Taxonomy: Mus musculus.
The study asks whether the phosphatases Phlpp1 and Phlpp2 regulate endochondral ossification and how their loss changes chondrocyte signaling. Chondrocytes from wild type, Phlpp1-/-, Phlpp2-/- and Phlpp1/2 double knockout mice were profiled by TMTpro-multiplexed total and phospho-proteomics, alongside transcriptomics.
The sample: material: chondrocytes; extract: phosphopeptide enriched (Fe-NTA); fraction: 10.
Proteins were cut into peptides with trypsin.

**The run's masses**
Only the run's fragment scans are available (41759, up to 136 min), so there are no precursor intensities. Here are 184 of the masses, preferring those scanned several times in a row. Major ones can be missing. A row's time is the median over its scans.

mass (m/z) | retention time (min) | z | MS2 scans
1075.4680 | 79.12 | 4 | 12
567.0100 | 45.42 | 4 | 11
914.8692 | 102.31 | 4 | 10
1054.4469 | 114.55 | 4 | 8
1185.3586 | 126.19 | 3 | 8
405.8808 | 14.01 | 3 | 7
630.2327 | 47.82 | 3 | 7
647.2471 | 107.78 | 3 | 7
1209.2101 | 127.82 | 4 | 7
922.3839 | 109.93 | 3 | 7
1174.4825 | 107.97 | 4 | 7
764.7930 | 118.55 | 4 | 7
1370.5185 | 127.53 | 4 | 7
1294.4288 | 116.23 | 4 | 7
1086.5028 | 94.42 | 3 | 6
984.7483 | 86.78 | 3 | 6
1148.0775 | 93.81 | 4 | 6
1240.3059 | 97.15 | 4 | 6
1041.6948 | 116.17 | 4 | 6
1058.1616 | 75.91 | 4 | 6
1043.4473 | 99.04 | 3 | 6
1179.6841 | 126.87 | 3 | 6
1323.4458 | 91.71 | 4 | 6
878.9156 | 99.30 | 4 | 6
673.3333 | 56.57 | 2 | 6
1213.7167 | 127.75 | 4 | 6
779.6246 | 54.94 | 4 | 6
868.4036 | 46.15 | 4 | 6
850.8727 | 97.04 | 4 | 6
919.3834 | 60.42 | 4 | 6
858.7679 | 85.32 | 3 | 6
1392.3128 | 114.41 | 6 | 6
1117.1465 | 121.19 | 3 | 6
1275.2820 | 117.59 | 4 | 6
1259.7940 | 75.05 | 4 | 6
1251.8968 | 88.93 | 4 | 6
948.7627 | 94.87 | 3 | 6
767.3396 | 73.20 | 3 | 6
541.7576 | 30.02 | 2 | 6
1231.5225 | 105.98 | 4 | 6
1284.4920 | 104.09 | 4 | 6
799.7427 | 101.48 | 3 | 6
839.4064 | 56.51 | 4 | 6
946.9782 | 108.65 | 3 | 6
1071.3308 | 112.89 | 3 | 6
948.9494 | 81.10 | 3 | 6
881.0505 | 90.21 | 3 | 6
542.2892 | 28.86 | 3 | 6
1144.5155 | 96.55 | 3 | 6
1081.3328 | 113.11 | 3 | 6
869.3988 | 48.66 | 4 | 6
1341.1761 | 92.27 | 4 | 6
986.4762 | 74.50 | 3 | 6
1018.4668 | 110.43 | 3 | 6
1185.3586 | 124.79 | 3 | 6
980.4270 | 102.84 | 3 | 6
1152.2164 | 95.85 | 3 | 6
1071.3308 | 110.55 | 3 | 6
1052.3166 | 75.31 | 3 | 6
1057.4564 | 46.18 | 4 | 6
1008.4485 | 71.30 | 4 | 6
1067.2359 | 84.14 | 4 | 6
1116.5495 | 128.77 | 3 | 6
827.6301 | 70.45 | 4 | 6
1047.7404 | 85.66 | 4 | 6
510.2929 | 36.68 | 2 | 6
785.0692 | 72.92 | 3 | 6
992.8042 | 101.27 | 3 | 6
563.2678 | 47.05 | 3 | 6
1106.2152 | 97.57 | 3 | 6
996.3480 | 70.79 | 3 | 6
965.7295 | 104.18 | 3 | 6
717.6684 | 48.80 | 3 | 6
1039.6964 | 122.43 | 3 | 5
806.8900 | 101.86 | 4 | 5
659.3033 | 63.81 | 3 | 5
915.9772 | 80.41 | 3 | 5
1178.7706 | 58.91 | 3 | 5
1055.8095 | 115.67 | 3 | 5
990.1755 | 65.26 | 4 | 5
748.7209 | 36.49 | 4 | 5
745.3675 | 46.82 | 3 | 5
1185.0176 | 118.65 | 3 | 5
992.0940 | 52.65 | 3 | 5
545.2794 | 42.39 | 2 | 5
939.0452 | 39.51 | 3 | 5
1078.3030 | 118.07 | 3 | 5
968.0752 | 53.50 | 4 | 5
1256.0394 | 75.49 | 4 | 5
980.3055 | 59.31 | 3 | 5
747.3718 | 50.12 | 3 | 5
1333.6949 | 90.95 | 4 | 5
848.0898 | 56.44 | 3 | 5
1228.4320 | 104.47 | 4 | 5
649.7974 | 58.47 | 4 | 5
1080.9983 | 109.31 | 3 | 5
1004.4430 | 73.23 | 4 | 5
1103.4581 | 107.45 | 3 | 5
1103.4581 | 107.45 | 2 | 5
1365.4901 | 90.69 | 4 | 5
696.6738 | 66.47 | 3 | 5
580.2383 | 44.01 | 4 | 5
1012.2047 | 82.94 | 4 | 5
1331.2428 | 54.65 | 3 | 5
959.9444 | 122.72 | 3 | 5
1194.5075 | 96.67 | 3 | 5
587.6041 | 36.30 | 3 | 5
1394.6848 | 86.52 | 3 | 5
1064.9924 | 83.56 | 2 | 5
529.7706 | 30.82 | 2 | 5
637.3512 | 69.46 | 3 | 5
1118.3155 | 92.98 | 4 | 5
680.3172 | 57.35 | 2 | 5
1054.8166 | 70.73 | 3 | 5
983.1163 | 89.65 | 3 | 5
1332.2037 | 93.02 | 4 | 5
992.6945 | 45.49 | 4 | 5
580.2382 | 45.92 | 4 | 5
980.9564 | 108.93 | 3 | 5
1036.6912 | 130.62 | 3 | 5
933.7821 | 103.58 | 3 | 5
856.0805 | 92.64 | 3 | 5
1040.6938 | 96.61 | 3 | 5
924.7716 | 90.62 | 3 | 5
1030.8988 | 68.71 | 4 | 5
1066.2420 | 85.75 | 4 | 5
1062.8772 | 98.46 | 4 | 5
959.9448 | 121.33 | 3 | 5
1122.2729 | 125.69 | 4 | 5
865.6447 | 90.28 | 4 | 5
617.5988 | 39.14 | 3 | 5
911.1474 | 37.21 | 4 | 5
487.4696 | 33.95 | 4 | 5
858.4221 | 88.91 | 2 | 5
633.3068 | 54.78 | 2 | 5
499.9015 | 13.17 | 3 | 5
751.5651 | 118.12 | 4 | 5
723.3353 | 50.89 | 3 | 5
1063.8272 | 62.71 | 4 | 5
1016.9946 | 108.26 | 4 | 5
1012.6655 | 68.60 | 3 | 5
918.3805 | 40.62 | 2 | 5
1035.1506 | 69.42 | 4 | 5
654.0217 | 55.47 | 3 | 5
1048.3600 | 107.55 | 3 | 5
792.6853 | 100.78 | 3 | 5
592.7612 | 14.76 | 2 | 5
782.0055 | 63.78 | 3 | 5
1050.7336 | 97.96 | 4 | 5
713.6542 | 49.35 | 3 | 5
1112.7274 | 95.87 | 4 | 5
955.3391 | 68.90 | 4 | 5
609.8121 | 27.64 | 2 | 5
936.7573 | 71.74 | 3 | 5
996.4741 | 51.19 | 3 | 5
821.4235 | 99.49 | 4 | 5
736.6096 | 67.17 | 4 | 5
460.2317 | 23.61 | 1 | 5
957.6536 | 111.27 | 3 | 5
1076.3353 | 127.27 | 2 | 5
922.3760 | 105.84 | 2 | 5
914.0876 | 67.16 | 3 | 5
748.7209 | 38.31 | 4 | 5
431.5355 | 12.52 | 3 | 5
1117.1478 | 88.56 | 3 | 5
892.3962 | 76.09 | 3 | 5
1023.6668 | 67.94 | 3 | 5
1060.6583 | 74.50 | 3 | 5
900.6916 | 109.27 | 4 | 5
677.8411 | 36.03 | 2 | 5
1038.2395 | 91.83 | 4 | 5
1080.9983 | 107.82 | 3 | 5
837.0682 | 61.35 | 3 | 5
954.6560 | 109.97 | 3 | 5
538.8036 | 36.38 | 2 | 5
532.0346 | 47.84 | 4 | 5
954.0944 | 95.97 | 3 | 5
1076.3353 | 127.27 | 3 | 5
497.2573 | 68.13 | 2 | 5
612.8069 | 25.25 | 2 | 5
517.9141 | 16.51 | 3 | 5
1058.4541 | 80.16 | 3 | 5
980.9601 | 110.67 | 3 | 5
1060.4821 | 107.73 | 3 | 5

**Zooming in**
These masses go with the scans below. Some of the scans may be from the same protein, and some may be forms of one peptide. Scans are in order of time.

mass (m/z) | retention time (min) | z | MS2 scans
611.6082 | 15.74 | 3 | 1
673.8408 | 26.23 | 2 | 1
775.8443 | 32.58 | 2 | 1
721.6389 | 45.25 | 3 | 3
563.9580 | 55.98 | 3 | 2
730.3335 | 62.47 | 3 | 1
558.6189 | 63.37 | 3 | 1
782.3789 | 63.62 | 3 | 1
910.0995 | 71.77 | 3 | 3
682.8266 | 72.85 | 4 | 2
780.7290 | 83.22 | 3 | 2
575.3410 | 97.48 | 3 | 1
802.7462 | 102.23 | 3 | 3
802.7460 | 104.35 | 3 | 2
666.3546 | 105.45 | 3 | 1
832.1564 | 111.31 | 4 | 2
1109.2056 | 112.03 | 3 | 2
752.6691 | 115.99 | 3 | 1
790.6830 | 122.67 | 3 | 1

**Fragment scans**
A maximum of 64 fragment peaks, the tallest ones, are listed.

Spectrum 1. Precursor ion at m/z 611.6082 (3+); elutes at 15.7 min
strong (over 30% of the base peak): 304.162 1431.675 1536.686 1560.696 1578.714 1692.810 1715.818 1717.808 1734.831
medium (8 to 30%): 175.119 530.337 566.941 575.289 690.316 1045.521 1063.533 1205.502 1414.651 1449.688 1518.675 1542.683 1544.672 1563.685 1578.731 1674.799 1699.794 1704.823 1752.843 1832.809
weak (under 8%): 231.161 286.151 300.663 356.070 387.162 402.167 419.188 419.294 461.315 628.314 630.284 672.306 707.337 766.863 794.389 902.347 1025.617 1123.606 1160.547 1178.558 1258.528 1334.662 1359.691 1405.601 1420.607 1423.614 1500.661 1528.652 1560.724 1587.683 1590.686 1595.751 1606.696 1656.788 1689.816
Suggested sequence: (+304.21)-RS(+79.97)PSSEDDRDER
Estimated confidence: 99%
Close rivals: -
Peak annotations:
  175.119 y1
  304.162 y2
  419.188 y3
  575.289 y4
  690.316 y5
  1205.502 y10
  461.315 b1
  231.161 b1(2+)
  628.314 b2
  1258.528 b8
  286.151 y2-H2O
  672.306 y5-H2O
  530.337 b2-H3PO4
  794.389 b4-H2O
  1045.521 b7-H3PO4
  1160.547 b8-H3PO4
  1431.675 b10-H3PO4
  1560.724 b11-H3PO4
  1832.809 precursor
  387.162 int DDR

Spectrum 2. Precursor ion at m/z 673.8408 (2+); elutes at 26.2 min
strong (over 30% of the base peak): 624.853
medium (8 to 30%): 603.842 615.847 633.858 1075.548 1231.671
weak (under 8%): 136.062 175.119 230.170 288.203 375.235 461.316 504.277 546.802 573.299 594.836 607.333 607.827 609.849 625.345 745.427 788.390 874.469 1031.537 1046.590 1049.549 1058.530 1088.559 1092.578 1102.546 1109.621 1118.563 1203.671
Suggested sequence: (+304.21)-RTNS(+79.97)ESLR
Estimated confidence: 90%
Close rivals: (+304.21)-RT(+79.97)NSESLR (confidence 10%)
Peak annotations for the first candidate:
  175.119 y1
  288.203 y2
  375.235 y3
  504.277 y4
  461.316 b1
  573.299 y5-H3PO4
  788.390 y7-H3PO4
  745.427 b4-H3PO4
  874.469 b5-H3PO4
  624.853 precursor-H3PO4(2+)

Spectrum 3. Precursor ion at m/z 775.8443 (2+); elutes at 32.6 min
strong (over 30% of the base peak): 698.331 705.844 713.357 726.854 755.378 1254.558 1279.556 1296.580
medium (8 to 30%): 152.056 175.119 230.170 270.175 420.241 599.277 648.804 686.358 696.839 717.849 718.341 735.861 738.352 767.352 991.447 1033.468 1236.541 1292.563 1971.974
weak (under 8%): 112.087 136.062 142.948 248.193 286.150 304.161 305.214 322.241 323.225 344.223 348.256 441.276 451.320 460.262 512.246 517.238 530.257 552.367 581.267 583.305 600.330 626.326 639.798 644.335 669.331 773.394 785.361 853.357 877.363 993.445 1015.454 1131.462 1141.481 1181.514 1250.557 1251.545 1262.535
Suggested sequence: (+304.21)-DYDS(+79.97)PERER
Estimated confidence: 99%
Close rivals: -
Peak annotations:
  175.119 y1
  304.161 y2
  460.262 y3
  686.358 y5
  853.357 y6
  420.241 b1
  583.305 b2
  698.331 b3
  286.150 y2-H2O
  669.331 y5-NH3
  755.378 y6-H3PO4
  1033.468 y8-H3PO4
  517.238 y8-H3PO4(2+)
  767.352 b4-H3PO4
  993.445 b6-H3PO4
  639.798 b8-H3PO4(2+)
  726.854 precursor-H3PO4(2+)
  512.246 int PERE
  112.087 R-NH3 immonium
  305.214 whole tag

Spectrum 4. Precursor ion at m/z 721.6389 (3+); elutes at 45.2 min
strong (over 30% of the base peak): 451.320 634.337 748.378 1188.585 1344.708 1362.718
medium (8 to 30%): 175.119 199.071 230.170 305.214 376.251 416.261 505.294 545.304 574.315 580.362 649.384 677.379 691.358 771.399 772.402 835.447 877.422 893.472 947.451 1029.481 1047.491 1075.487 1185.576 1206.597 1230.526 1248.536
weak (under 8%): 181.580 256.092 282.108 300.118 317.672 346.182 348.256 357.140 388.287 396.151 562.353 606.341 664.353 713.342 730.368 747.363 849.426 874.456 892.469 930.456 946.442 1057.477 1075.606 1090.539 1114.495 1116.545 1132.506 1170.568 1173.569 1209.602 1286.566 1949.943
Suggested sequence: (+304.21)-AEEGGES(+79.97)EGDAS(+79.97)EK(+304.21)
Estimated confidence: 99%
Close rivals: -
Peak annotations:
  451.320 y1
  580.362 y2
  747.363 y3
  376.251 b1
  505.294 b2
  634.337 b3
  691.358 b4
  748.378 b5
  877.422 b6
  562.353 y2-H2O
  649.384 y3-H3PO4
  835.447 y5-H3PO4
  892.469 y6-H3PO4
  730.368 b5-H2O
  946.442 b7-H3PO4
  1075.487 b8-H3PO4
  1132.506 b9-H3PO4
  348.256 a1
  606.341 a3
  849.426 a6
  305.214 whole tag

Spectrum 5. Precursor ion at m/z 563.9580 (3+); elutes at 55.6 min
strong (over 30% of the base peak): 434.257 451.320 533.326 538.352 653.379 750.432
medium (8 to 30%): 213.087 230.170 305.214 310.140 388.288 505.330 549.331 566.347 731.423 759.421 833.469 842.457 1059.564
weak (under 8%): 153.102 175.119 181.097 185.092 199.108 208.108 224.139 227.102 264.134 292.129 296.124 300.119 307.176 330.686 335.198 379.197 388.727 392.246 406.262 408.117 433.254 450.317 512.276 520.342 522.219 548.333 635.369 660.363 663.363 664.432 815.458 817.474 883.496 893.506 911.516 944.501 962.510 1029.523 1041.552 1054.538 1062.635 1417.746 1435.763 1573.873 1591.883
Suggested sequence: (+304.21)-EVPET(+79.97)PDSK(+304.21)
Estimated confidence: 99%
Close rivals: -
Peak annotations:
  451.320 y1
  538.352 y2
  653.379 y3
  750.432 y4
  434.257 b1
  533.326 b2
  759.421 b4
  520.342 y2-H2O
  635.369 y3-H2O
  833.469 y5-H3PO4
  962.510 y6-H3PO4
  1059.564 y7-H3PO4
  842.457 b5-H3PO4
  1054.538 b7-H3PO4
  406.262 a1
  505.330 a2
  731.423 a4
  185.092 int PD-CO
  199.108 int PE-CO
  213.087 int PD
  227.102 int PE
  300.119 int PDS
  408.117 int PET(+79.97)
  305.214 whole tag

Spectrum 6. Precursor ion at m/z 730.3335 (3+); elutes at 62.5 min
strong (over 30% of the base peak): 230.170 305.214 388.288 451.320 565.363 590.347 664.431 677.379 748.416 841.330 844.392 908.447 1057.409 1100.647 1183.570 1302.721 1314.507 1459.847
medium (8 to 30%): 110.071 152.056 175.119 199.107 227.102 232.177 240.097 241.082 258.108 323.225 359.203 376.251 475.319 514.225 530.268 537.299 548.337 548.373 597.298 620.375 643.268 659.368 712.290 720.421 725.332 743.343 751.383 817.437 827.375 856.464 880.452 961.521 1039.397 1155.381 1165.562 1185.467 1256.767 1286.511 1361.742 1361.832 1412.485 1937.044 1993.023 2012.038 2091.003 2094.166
Suggested sequence: (+304.21)-AVDSAC(+57.02)PELTGSS(+79.97)GGPGSR
Estimated confidence: 75%
Close rivals: (+304.21)-AVDSAC(+57.02)PELTGS(+79.97)SGGPGSR (confidence 20%)
Peak annotations for the first candidate:
  175.119 y1
  530.268 y6
  376.251 b1
  475.319 b2
  590.347 b3
  677.379 b4
  748.416 b5
  908.447 b6
  743.343 y9-H3PO4
  844.392 y10-H3PO4
  1183.570 y13-H3PO4
  712.290 y14-H2O(2+)
  659.368 b4-H2O
  720.421 a5
  880.452 a6
  305.214 whole tag

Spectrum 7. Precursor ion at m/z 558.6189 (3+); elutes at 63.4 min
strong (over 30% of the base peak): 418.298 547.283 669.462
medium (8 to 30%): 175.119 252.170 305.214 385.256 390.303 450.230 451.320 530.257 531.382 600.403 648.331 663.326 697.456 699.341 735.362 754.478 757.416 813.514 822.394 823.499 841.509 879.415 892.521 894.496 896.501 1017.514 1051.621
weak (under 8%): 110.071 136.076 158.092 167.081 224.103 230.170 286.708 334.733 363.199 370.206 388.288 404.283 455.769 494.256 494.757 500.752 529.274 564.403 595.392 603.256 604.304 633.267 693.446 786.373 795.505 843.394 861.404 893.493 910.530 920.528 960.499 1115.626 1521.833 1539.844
Suggested sequence: (+304.21)-IIS(+79.97)PGSSTPSSTR
Estimated confidence: 99%
Close rivals: -
Peak annotations:
  175.119 y1
  363.199 y3
  450.230 y4
  547.283 y5
  648.331 y6
  735.362 y7
  822.394 y8
  879.415 y9
  418.298 b1
  531.382 b2
  158.092 y1-NH3
  529.274 y5-H2O
  530.257 y5-NH3
  861.404 y9-H2O
  600.403 b3-H3PO4
  697.456 b4-H3PO4
  754.478 b5-H3PO4
  841.509 b6-H3PO4
  390.303 a1
  305.214 whole tag

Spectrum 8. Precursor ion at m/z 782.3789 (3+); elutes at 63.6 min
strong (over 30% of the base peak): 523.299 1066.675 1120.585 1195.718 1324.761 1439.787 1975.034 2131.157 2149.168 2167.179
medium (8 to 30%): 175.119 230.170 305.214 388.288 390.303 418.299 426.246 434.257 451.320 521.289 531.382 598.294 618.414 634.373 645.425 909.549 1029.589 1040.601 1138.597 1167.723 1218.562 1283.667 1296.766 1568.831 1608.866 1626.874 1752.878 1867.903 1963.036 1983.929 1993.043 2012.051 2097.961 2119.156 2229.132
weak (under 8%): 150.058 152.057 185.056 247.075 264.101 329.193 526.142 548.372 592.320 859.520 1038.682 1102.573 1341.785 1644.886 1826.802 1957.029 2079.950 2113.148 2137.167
Against scan 7, the neutral mass is about 671.28 Da heavier. The peaks in common include scan 7's b1, b2 and y1. Moved by the same mass: scan 7's y5 to 1218.562 (y11 here).
Suggested sequence: (+304.21)-IISPGSST(+79.97)PSSTRS(+79.97)PPPGR
Estimated confidence: 60%
Close rivals: (+304.21)-IISPGSS(+79.97)TPSSTRS(+79.97)PPPGR (confidence 25%)
Peak annotations for the first candidate:
  175.119 y1
  329.193 y3
  426.246 y4
  523.299 y5
  1218.562 y11
  418.299 b1
  531.382 b2
  618.414 b3
  859.520 b6
  592.320 y6-H3PO4
  1120.585 y11-H3PO4
  1029.589 b8-H3PO4
  390.303 a1
  305.214 whole tag

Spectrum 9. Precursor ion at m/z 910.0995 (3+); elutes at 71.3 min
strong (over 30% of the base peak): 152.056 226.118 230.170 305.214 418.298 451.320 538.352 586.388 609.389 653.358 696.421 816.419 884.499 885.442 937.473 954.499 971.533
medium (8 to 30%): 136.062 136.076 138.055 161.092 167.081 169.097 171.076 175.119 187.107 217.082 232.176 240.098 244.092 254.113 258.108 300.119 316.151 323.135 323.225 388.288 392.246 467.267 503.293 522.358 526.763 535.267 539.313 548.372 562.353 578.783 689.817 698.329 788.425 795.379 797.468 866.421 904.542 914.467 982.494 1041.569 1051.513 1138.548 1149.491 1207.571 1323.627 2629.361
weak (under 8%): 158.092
Suggested sequence: (+304.21)-SFNYS(+79.97)PSSSTSEVSSTSASK(+304.21)
Estimated confidence: 98%
Close rivals: -
Peak annotations:
  451.320 y1
  538.352 y2
  609.389 y3
  696.421 y4
  797.468 y5
  884.499 y6
  971.533 y7
  392.246 b1
  539.313 b2
  653.358 b3
  816.419 b4
  954.499 y7-NH3
  885.442 b5-H3PO4
  982.494 b6-H3PO4
  1149.491 b7-H2O
  788.425 a4
  169.097 int VS-H2O
  187.107 int VS
  217.082 int SE
  316.151 int SEV
  136.076 Y immonium
  305.214 whole tag

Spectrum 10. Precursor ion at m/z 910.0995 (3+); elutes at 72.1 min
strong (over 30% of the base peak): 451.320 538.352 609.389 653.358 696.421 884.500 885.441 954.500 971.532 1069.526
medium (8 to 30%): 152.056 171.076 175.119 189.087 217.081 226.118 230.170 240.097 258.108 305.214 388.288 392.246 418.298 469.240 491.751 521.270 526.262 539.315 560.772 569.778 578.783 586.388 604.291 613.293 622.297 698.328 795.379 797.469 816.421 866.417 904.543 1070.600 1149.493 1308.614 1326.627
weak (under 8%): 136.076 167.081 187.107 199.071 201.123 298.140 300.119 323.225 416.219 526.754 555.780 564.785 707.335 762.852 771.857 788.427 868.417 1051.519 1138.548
The same precursor as scan 9. Shared peaks include that scan's b4, y1, y2, y3, y4, y5, y6 and y7.
Suggested sequence: (+304.21)-SFNYS(+79.97)PSSSTSEVSSTSASK(+304.21)
Estimated confidence: 99%
Close rivals: -
Peak annotations:
  451.320 y1
  538.352 y2
  609.389 y3
  696.421 y4
  797.469 y5
  884.500 y6
  971.532 y7
  1070.600 y8
  392.246 b1
  539.315 b2
  653.358 b3
  816.421 b4
  954.500 y7-NH3
  885.441 b5-H3PO4
  1069.526 b7-H3PO4
  1149.493 b7-H2O
  788.427 a4
  171.076 int ST-H2O
  187.107 int VS
  189.087 int ST
  199.071 int SE-H2O
  217.081 int SE
  136.076 Y immonium
  305.214 whole tag

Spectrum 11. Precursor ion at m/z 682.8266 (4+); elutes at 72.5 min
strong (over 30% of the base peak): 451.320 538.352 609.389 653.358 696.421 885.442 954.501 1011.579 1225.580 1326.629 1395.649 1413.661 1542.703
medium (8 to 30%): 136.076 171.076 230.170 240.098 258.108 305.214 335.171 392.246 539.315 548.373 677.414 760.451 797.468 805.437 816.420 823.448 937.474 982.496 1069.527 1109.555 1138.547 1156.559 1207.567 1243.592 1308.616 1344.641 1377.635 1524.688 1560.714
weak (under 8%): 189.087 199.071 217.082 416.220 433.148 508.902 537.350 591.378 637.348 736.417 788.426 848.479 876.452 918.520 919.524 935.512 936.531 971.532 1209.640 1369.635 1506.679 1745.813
The same neutral mass as scan 9, in a different charge state. Recurring here: scan 9's b3, b4, y1, y2, y3, y4, y5 and y7.
Suggested sequence: (+304.21)-SFNYS(+79.97)PSSSTSEVSSTSASK(+304.21)
Estimated confidence: 95%
Close rivals: -
Peak annotations:
  451.320 y1
  538.352 y2
  609.389 y3
  696.421 y4
  797.468 y5
  971.532 y7
  392.246 b1
  539.315 b2
  653.358 b3
  816.420 b4
  591.378 y3-H2O
  954.501 y7-NH3
  885.442 b5-H3PO4
  982.496 b6-H3PO4
  1069.527 b7-H3PO4
  1156.559 b8-H3PO4
  1243.592 b9-H3PO4
  1344.641 b10-H3PO4
  1560.714 b12-H3PO4
  788.426 a4
  171.076 int ST-H2O
  189.087 int ST
  199.071 int SE-H2O
  217.082 int SE
  136.076 Y immonium
  305.214 whole tag

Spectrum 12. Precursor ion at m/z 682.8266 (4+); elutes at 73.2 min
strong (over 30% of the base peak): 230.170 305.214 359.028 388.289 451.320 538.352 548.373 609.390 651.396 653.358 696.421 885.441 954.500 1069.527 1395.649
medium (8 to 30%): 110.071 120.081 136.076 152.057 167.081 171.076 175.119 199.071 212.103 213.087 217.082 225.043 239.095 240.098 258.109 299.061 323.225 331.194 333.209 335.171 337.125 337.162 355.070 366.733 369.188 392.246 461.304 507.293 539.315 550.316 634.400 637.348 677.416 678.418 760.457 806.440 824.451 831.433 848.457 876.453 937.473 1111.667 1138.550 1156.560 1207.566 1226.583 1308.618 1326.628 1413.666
The same precursor as scan 11. Shared peaks include that scan's b1, b2, b3, y1, y2, y3 and y4.
Suggested sequence: (+304.21)-SFNYS(+79.97)PSSSTSEVSSTSASK(+304.21)
Estimated confidence: 90%
Close rivals: -
Peak annotations:
  451.320 y1
  538.352 y2
  609.390 y3
  696.421 y4
  392.246 b1
  539.315 b2
  653.358 b3
  954.500 y7-NH3
  885.441 b5-H3PO4
  1069.527 b7-H3PO4
  1156.560 b8-H3PO4
  120.081 F immonium
  136.076 Y immonium
  305.214 whole tag

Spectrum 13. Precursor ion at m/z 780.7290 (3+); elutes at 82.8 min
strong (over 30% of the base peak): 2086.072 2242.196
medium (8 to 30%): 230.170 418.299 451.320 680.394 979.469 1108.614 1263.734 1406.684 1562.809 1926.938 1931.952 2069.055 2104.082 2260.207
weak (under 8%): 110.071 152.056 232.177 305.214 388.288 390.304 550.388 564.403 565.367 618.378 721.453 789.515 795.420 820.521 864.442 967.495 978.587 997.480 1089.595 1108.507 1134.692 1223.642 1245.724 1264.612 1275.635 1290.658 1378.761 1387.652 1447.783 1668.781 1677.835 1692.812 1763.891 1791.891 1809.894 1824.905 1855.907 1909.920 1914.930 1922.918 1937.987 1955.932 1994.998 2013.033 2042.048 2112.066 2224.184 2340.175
Suggested sequence: (+304.21)-LFDDS(+79.97)DERGTVGNVK(+304.21)
Estimated confidence: 99%
Close rivals: -
Peak annotations:
  451.320 y1
  550.388 y2
  721.453 y4
  820.521 y5
  978.587 y7
  1134.692 y8
  1263.734 y9
  1378.761 y10
  418.299 b1
  565.367 b2
  680.394 b3
  795.420 b4
  1245.724 y9-H2O
  1447.783 y11-H3PO4
  1562.809 y12-H3PO4
  1677.835 y13-H3PO4
  1824.905 y14-H3PO4
  864.442 b5-H3PO4
  979.469 b6-H3PO4
  1108.507 b7-H3PO4
  1264.612 b8-H3PO4
  1692.812 b13-H3PO4
  1791.891 b14-H3PO4
  390.304 a1
  2340.175 precursor
  305.214 whole tag

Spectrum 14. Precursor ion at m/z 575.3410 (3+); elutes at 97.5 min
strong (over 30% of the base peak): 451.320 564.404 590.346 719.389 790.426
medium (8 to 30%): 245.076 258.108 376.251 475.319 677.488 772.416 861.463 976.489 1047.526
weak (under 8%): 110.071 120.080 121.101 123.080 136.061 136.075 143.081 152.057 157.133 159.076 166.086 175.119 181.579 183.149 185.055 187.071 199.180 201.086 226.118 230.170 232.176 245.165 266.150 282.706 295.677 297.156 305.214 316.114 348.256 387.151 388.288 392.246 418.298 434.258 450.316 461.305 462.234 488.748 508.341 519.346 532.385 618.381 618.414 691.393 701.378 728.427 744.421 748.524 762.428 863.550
Suggested sequence: (+304.21)-AVDEAADALLK(+304.21)
Estimated confidence: 99%
Close rivals: -
Peak annotations:
  451.320 y1
  564.404 y2
  282.706 y2(2+)
  677.488 y3
  748.524 y4
  863.550 y5
  376.251 b1
  475.319 b2
  590.346 b3
  719.389 b4
  790.426 b5
  861.463 b6
  976.489 b7
  1047.526 b8
  701.378 b4-H2O
  772.416 b5-H2O
  348.256 a1
  691.393 a4
  762.428 a5
  143.081 int AA
  159.076 int AD-CO
  187.071 int AD
  201.086 int EA
  245.076 int DE
  258.108 int AAD
  316.114 int DEA
  387.151 int DEAA
  305.214 whole tag

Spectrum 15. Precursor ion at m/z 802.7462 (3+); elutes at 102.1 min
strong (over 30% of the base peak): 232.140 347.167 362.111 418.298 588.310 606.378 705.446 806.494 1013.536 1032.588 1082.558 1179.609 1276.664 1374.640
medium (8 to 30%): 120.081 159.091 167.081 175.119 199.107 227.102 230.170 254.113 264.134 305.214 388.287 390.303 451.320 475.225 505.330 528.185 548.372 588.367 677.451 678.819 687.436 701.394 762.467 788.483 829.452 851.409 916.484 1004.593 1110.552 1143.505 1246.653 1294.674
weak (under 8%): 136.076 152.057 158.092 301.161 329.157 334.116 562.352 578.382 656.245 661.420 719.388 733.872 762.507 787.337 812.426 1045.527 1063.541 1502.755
Suggested sequence: (+304.21)-LSTVTPEPPSPS(+79.97)QLLQN(+0.98)GR
Estimated confidence: 85%
Close rivals: -
Peak annotations:
  175.119 y1
  232.140 y2
  347.167 y3
  475.225 y4
  588.310 y5
  701.394 y6
  829.452 y7
  1374.640 y12
  418.298 b1
  505.330 b2
  606.378 b3
  705.446 b4
  806.494 b5
  1032.588 b7
  158.092 y1-NH3
  329.157 y3-H2O
  812.426 y7-NH3
  1082.558 y10-H3PO4
  1179.609 y11-H3PO4
  1276.664 y12-H3PO4
  678.819 y12-H2O(2+)
  1502.755 y14-H3PO4
  588.367 b3-H2O
  687.436 b4-H2O
  788.483 b5-H2O
  390.303 a1
  578.382 a3
  677.451 a4
  1004.593 a7
  199.107 int TP
  227.102 int PE
  305.214 whole tag

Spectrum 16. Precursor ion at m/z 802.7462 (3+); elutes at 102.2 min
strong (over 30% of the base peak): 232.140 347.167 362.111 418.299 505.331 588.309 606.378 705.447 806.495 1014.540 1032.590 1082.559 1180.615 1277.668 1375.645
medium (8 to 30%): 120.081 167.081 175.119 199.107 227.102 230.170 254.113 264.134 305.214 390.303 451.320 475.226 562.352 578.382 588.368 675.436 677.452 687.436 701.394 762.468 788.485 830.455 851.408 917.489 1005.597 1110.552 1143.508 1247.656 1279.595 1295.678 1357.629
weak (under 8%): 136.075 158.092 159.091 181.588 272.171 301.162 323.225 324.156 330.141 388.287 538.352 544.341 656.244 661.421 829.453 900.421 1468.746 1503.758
Same precursor as scan 15 and at about the same time. A modification may sit on another residue here, which would move the fragments between the two sites. Recurring here: that scan's b7, y1, y2, y3, y4, y5, y6 and y7.
Suggested sequence: (+304.21)-LSTVTPEPPS(+79.97)PSQLLQN(+0.98)GR
Estimated confidence: 80%
Close rivals: -
Peak annotations:
  175.119 y1
  232.140 y2
  347.167 y3
  475.226 y4
  588.309 y5
  701.394 y6
  829.453 y7
  418.299 b1
  505.331 b2
  606.378 b3
  705.447 b4
  806.495 b5
  1032.590 b7
  158.092 y1-NH3
  330.141 y3-NH3
  1082.559 y10-H3PO4
  588.368 b3-H2O
  687.436 b4-H2O
  788.485 b5-H2O
  390.303 a1
  578.382 a3
  677.452 a4
  199.107 int TP
  227.102 int PE
  324.156 int PEP
  362.111 int PPS(+79.97)
  305.214 whole tag

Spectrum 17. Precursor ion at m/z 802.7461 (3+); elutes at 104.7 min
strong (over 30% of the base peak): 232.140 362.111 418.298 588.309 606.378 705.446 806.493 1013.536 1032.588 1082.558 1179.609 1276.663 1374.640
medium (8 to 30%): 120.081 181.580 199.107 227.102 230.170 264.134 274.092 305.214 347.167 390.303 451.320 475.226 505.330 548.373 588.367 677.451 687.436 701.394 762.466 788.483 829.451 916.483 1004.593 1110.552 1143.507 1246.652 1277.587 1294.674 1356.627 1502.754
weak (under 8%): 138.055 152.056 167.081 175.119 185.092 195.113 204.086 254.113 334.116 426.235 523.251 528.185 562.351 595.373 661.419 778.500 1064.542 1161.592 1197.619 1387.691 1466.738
Same precursor as scan 15, but 3 min later. The peaks in common include that scan's y1, y2, y3, y4, y5, y6, y7 and y12.
Suggested sequence: (+304.21)-LSTVTPEPPSPS(+79.97)QLLQN(+0.98)GR
Estimated confidence: 80%
Close rivals: -
Peak annotations:
  175.119 y1
  232.140 y2
  347.167 y3
  475.226 y4
  588.309 y5
  701.394 y6
  829.451 y7
  1277.587 y11
  1374.640 y12
  418.298 b1
  505.330 b2
  606.378 b3
  705.446 b4
  806.493 b5
  1032.588 b7
  1082.558 y10-H3PO4
  1179.609 y11-H3PO4
  1276.663 y12-H3PO4
  1356.627 y12-H2O
  1502.754 y14-H3PO4
  588.367 b3-H2O
  687.436 b4-H2O
  788.483 b5-H2O
  390.303 a1
  677.451 a4
  778.500 a5
  1004.593 a7
  167.081 int PS-H2O
  185.092 int PS
  195.113 int PP
  199.107 int TP
  227.102 int PE
  305.214 whole tag

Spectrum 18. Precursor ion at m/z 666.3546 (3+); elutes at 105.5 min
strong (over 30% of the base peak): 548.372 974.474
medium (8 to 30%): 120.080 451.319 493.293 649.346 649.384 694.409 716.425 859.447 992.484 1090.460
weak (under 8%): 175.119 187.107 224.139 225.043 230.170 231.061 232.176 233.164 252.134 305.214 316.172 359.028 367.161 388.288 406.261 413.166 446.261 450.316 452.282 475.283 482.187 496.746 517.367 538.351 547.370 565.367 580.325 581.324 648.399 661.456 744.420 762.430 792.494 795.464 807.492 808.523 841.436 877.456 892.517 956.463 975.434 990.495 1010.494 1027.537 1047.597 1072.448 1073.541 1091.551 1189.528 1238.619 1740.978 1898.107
Suggested sequence: (+304.21)-TSSS(+79.97)LDDVFLPK(+304.21)
Estimated confidence: 95%
Close rivals: -
Peak annotations:
  451.319 y1
  548.372 y2
  661.456 y3
  808.523 y4
  406.261 b1
  493.293 b2
  580.325 b3
  975.434 b6
  1090.460 b7
  1189.528 b8
  475.283 b2-H2O
  649.346 b4-H3PO4
  762.430 b5-H3PO4
  877.456 b6-H3PO4
  992.484 b7-H3PO4
  1072.448 b7-H2O
  1091.551 b8-H3PO4
  1238.619 b9-H3PO4
  231.061 int DD
  120.080 F immonium
  305.214 whole tag

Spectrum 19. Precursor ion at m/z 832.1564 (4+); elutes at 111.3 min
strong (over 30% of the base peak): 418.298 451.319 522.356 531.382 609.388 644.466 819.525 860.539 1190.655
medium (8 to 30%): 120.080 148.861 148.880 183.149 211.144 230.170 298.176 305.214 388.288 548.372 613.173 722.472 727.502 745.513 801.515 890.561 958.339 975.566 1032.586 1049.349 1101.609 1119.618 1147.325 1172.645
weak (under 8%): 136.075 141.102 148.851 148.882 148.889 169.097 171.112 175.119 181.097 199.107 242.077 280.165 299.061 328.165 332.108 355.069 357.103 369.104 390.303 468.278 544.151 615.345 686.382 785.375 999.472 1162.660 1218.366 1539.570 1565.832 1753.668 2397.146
Suggested sequence: (+304.21)-LILTDN(+0.98)GS(+79.97)APTFC(+57.02)SDDEDVAPLSAK(+304.21)
Estimated confidence: 90%
Close rivals: -
Peak annotations:
  451.319 y1
  522.356 y2
  609.388 y3
  722.472 y4
  819.525 y5
  890.561 y6
  418.298 b1
  531.382 b2
  644.466 b3
  745.513 b4
  860.539 b5
  975.566 b6
  1032.586 b7
  801.515 y5-H2O
  727.502 b4-H2O
  1101.609 b8-H3PO4
  1172.645 b9-H3PO4
  390.303 a1
  141.102 int AP-CO
  169.097 int AP
  171.112 int VA
  181.097 int PT-H2O
  183.149 int PL-CO
  199.107 int PT
  211.144 int PL
  280.165 int PLS-H2O
  298.176 int PLS
  332.108 int TDN(+0.98)
  120.080 F immonium
  305.214 whole tag

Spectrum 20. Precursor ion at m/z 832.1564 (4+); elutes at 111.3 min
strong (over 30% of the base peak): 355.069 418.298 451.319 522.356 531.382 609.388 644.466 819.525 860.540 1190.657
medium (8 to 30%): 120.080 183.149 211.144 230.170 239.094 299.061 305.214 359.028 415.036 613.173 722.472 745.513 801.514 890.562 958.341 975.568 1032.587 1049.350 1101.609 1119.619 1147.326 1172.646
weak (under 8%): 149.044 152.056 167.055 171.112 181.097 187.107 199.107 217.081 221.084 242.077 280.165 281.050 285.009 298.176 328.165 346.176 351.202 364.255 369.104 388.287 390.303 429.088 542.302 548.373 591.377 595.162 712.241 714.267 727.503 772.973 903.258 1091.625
Same precursor as scan 19 and at about the same time. Shared peaks include that scan's b6, b7, y1, y2, y3, y4, y5 and y6.
Suggested sequence: (+304.21)-LILTDN(+0.98)GS(+79.97)APTFC(+57.02)SDDEDVAPLSAK(+304.21)
Estimated confidence: 90%
Close rivals: -
Peak annotations:
  451.319 y1
  522.356 y2
  609.388 y3
  722.472 y4
  819.525 y5
  890.562 y6
  418.298 b1
  531.382 b2
  644.466 b3
  745.513 b4
  860.540 b5
  975.568 b6
  1032.587 b7
  591.377 y3-H2O
  801.514 y5-H2O
  727.503 b4-H2O
  1101.609 b8-H3PO4
  1172.646 b9-H3PO4
  390.303 a1
  171.112 int VA
  181.097 int PT-H2O
  183.149 int PL-CO
  199.107 int PT
  211.144 int PL
  217.081 int TD
  280.165 int PLS-H2O
  298.176 int PLS
  328.165 int PTF-H2O
  346.176 int PTF
  120.080 F immonium
  305.214 whole tag

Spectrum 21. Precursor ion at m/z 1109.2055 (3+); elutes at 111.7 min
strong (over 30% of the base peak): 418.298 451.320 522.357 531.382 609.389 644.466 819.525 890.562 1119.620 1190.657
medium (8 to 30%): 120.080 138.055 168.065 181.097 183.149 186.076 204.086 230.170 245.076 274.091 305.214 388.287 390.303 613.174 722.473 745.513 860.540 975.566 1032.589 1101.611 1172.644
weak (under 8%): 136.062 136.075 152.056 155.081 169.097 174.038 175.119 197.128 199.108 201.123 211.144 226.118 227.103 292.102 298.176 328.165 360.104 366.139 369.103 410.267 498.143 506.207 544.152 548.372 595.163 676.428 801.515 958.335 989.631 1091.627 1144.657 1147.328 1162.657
The same neutral mass as scan 19, in a different charge state and at about the same time. Shared peaks include that scan's b6, b7, y1, y2, y3, y4, y5 and y6.
Suggested sequence: (+304.21)-LILTDN(+0.98)GS(+79.97)APTFC(+57.02)SDDEDVAPLSAK(+304.21)
Estimated confidence: 90%
Close rivals: -
Peak annotations:
  451.320 y1
  522.357 y2
  609.389 y3
  722.473 y4
  819.525 y5
  410.267 y5(2+)
  890.562 y6
  989.631 y7
  418.298 b1
  531.382 b2
  644.466 b3
  745.513 b4
  860.540 b5
  975.566 b6
  1032.589 b7
  801.515 y5-H2O
  1101.611 b8-H3PO4
  1172.644 b9-H3PO4
  390.303 a1
  169.097 int AP
  181.097 int PT-H2O
  183.149 int PL-CO
  199.108 int PT
  201.123 int LS
  211.144 int PL
  245.076 int DE
  298.176 int PLS
  360.104 int DDE
  506.207 int PTFC(+57.02)
  120.080 F immonium
  305.214 whole tag

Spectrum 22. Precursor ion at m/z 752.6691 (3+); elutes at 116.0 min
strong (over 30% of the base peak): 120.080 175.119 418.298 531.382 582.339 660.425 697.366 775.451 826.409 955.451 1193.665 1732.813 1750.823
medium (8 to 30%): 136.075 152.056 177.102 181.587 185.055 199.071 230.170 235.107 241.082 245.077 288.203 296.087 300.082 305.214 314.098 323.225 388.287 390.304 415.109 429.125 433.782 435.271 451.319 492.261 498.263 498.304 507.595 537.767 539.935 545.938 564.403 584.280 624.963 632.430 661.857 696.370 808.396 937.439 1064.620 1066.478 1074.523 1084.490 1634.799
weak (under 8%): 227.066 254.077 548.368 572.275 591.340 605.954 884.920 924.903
Suggested sequence: (+304.21)-LLEDDS(+79.97)DEEEDFFLR
Estimated confidence: 99%
Close rivals: -
Peak annotations:
  175.119 y1
  288.203 y2
  435.271 y3
  582.339 y4
  697.366 y5
  826.409 y6
  955.451 y7
  1084.490 y8
  418.298 b1
  531.382 b2
  660.425 b3
  775.451 b4
  808.396 y6-H2O
  937.439 y7-H2O
  1066.478 y8-H2O
  1074.523 b7-H3PO4
  390.304 a1
  632.430 a3
  227.066 int ED-H2O
  245.077 int ED
  120.080 F immonium
  305.214 whole tag

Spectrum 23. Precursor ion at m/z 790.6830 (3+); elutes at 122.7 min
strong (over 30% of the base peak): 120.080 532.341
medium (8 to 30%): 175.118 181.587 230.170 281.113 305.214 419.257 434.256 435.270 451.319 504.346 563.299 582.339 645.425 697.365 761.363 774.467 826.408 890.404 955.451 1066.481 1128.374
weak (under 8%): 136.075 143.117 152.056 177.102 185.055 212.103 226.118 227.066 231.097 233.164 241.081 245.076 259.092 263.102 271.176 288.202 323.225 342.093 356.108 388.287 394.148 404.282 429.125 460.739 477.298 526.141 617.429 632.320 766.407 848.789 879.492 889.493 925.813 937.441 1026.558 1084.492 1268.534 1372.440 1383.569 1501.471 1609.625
Against scan 22, this peptide measures about 114.04 Da heavier. The peaks in common include that scan's y1, y2, y3, y4, y5, y6, y7 and y8. Moved by the same mass: that scan's b1 to 532.341 (b2 here), b2 to 645.425 (b3 here), b3 to 774.467 (b4 here), b4 to 889.493 (b5 here).
Suggested sequence: (+304.21)-NLLEDDS(+79.97)DEEEDFFLR
Estimated confidence: 99%
Close rivals: -
Peak annotations:
  175.118 y1
  288.202 y2
  435.270 y3
  582.339 y4
  697.365 y5
  826.408 y6
  955.451 y7
  1084.492 y8
  419.257 b1
  532.341 b2
  645.425 b3
  774.467 b4
  889.493 b5
  271.176 y2-NH3
  937.441 y7-H2O
  1066.481 y8-H2O
  1383.569 y11-H3PO4
  1268.534 b8-H2O
  504.346 a2
  617.429 a3
  227.066 int ED-H2O
  231.097 int EE-CO
  241.081 int EE-H2O
  245.076 int ED
  259.092 int EE
  263.102 int DF
  120.080 F immonium
  305.214 whole tag

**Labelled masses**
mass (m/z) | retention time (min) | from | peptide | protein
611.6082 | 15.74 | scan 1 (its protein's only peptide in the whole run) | (+304.21)-RS(+79.97)PSSEDDRDER | Katnb1 (rests on one peptide)
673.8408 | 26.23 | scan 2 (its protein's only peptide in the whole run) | (+304.21)-RTNS(+79.97)ESLR (site uncertain) | Znf507 (rests on one peptide)
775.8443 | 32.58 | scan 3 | (+304.21)-DYDS(+79.97)PERER | Rbm5
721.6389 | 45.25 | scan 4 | (+304.21)-AEEGGES(+79.97)EGDAS(+79.97)EK(+304.21) | Htatsf1
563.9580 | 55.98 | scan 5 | (+304.21)-EVPET(+79.97)PDSK(+304.21) | Htatsf1
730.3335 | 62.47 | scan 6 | (+304.21)-AVDSAC(+57.02)PELTGSS(+79.97)GGPGSR (site uncertain) | Wnk4
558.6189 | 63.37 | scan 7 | (+304.21)-IIS(+79.97)PGSSTPSSTR | Rprd2
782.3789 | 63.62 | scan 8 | (+304.21)-IISPGSST(+79.97)PSSTRS(+79.97)PPPGR (site uncertain) | Rprd2
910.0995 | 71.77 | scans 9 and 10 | (+304.21)-SFNYS(+79.97)PSSSTSEVSSTSASK(+304.21) | Rprd2
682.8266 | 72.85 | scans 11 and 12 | (+304.21)-SFNYS(+79.97)PSSSTSEVSSTSASK(+304.21) | Rprd2
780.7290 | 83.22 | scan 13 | (+304.21)-LFDDS(+79.97)DERGTVGNVK(+304.21) | Htatsf1
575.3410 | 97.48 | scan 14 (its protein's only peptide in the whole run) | (+304.21)-AVDEAADALLK(+304.21) | Immt (rests on one peptide)
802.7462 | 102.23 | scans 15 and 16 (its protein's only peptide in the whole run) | (+304.21)-LSTVTPEPPSPS(+79.97)QLLQN(+0.98)GR | Fam193a (rests on one peptide)
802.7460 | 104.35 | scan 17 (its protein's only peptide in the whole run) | (+304.21)-LSTVTPEPPSPS(+79.97)QLLQN(+0.98)GR (uncertain) | Fam193a, if the peptide is right (rests on one peptide)
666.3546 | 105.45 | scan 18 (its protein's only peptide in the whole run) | (+304.21)-TSSS(+79.97)LDDVFLPK(+304.21) | Fam193a (rests on one peptide)
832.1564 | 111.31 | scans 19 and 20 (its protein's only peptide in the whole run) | (+304.21)-LILTDN(+0.98)GS(+79.97)APTFC(+57.02)SDDEDVAPLSAK(+304.21) | Fam193a (rests on one peptide)
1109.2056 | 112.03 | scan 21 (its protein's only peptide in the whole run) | (+304.21)-LILTDN(+0.98)GS(+79.97)APTFC(+57.02)SDDEDVAPLSAK(+304.21) | Fam193a (rests on one peptide)
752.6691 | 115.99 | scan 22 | (+304.21)-LLEDDS(+79.97)DEEEDFFLR | Vamp4
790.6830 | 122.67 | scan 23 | (+304.21)-NLLEDDS(+79.97)DEEEDFFLR | Vamp4

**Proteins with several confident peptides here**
- Scans 4, 5 and 13: 3 peptides of 17S U2 SnRNP complex component HTATSF1 (Htatsf1, Q8BGC0). These scans cover residues 105-113, 435-448 and 720-734 of its 757 residues.
- Scans 7, 8, 9, 10, 11 and 12: 3 peptides of Regulation of nuclear pre-mRNA domain-containing protein 2 (Rprd2, Q6NXI6). These scans cover residues 608-627 and 775-793 of its 1469 residues.
- Scans 15, 18, 19, 20 and 21: 3 peptides of Protein FAM193A (Fam193a, Q8CGI1). These scans cover residues 280-304, 1127-1145 and 1169-1180 of its 1231 residues. Scans 16 and 17 may belong here too.
- Scans 22 and 23: 2 peptides of Vesicle-associated membrane protein 4 (Vamp4, O70480). These scans cover residues 24-39 of its 141 residues.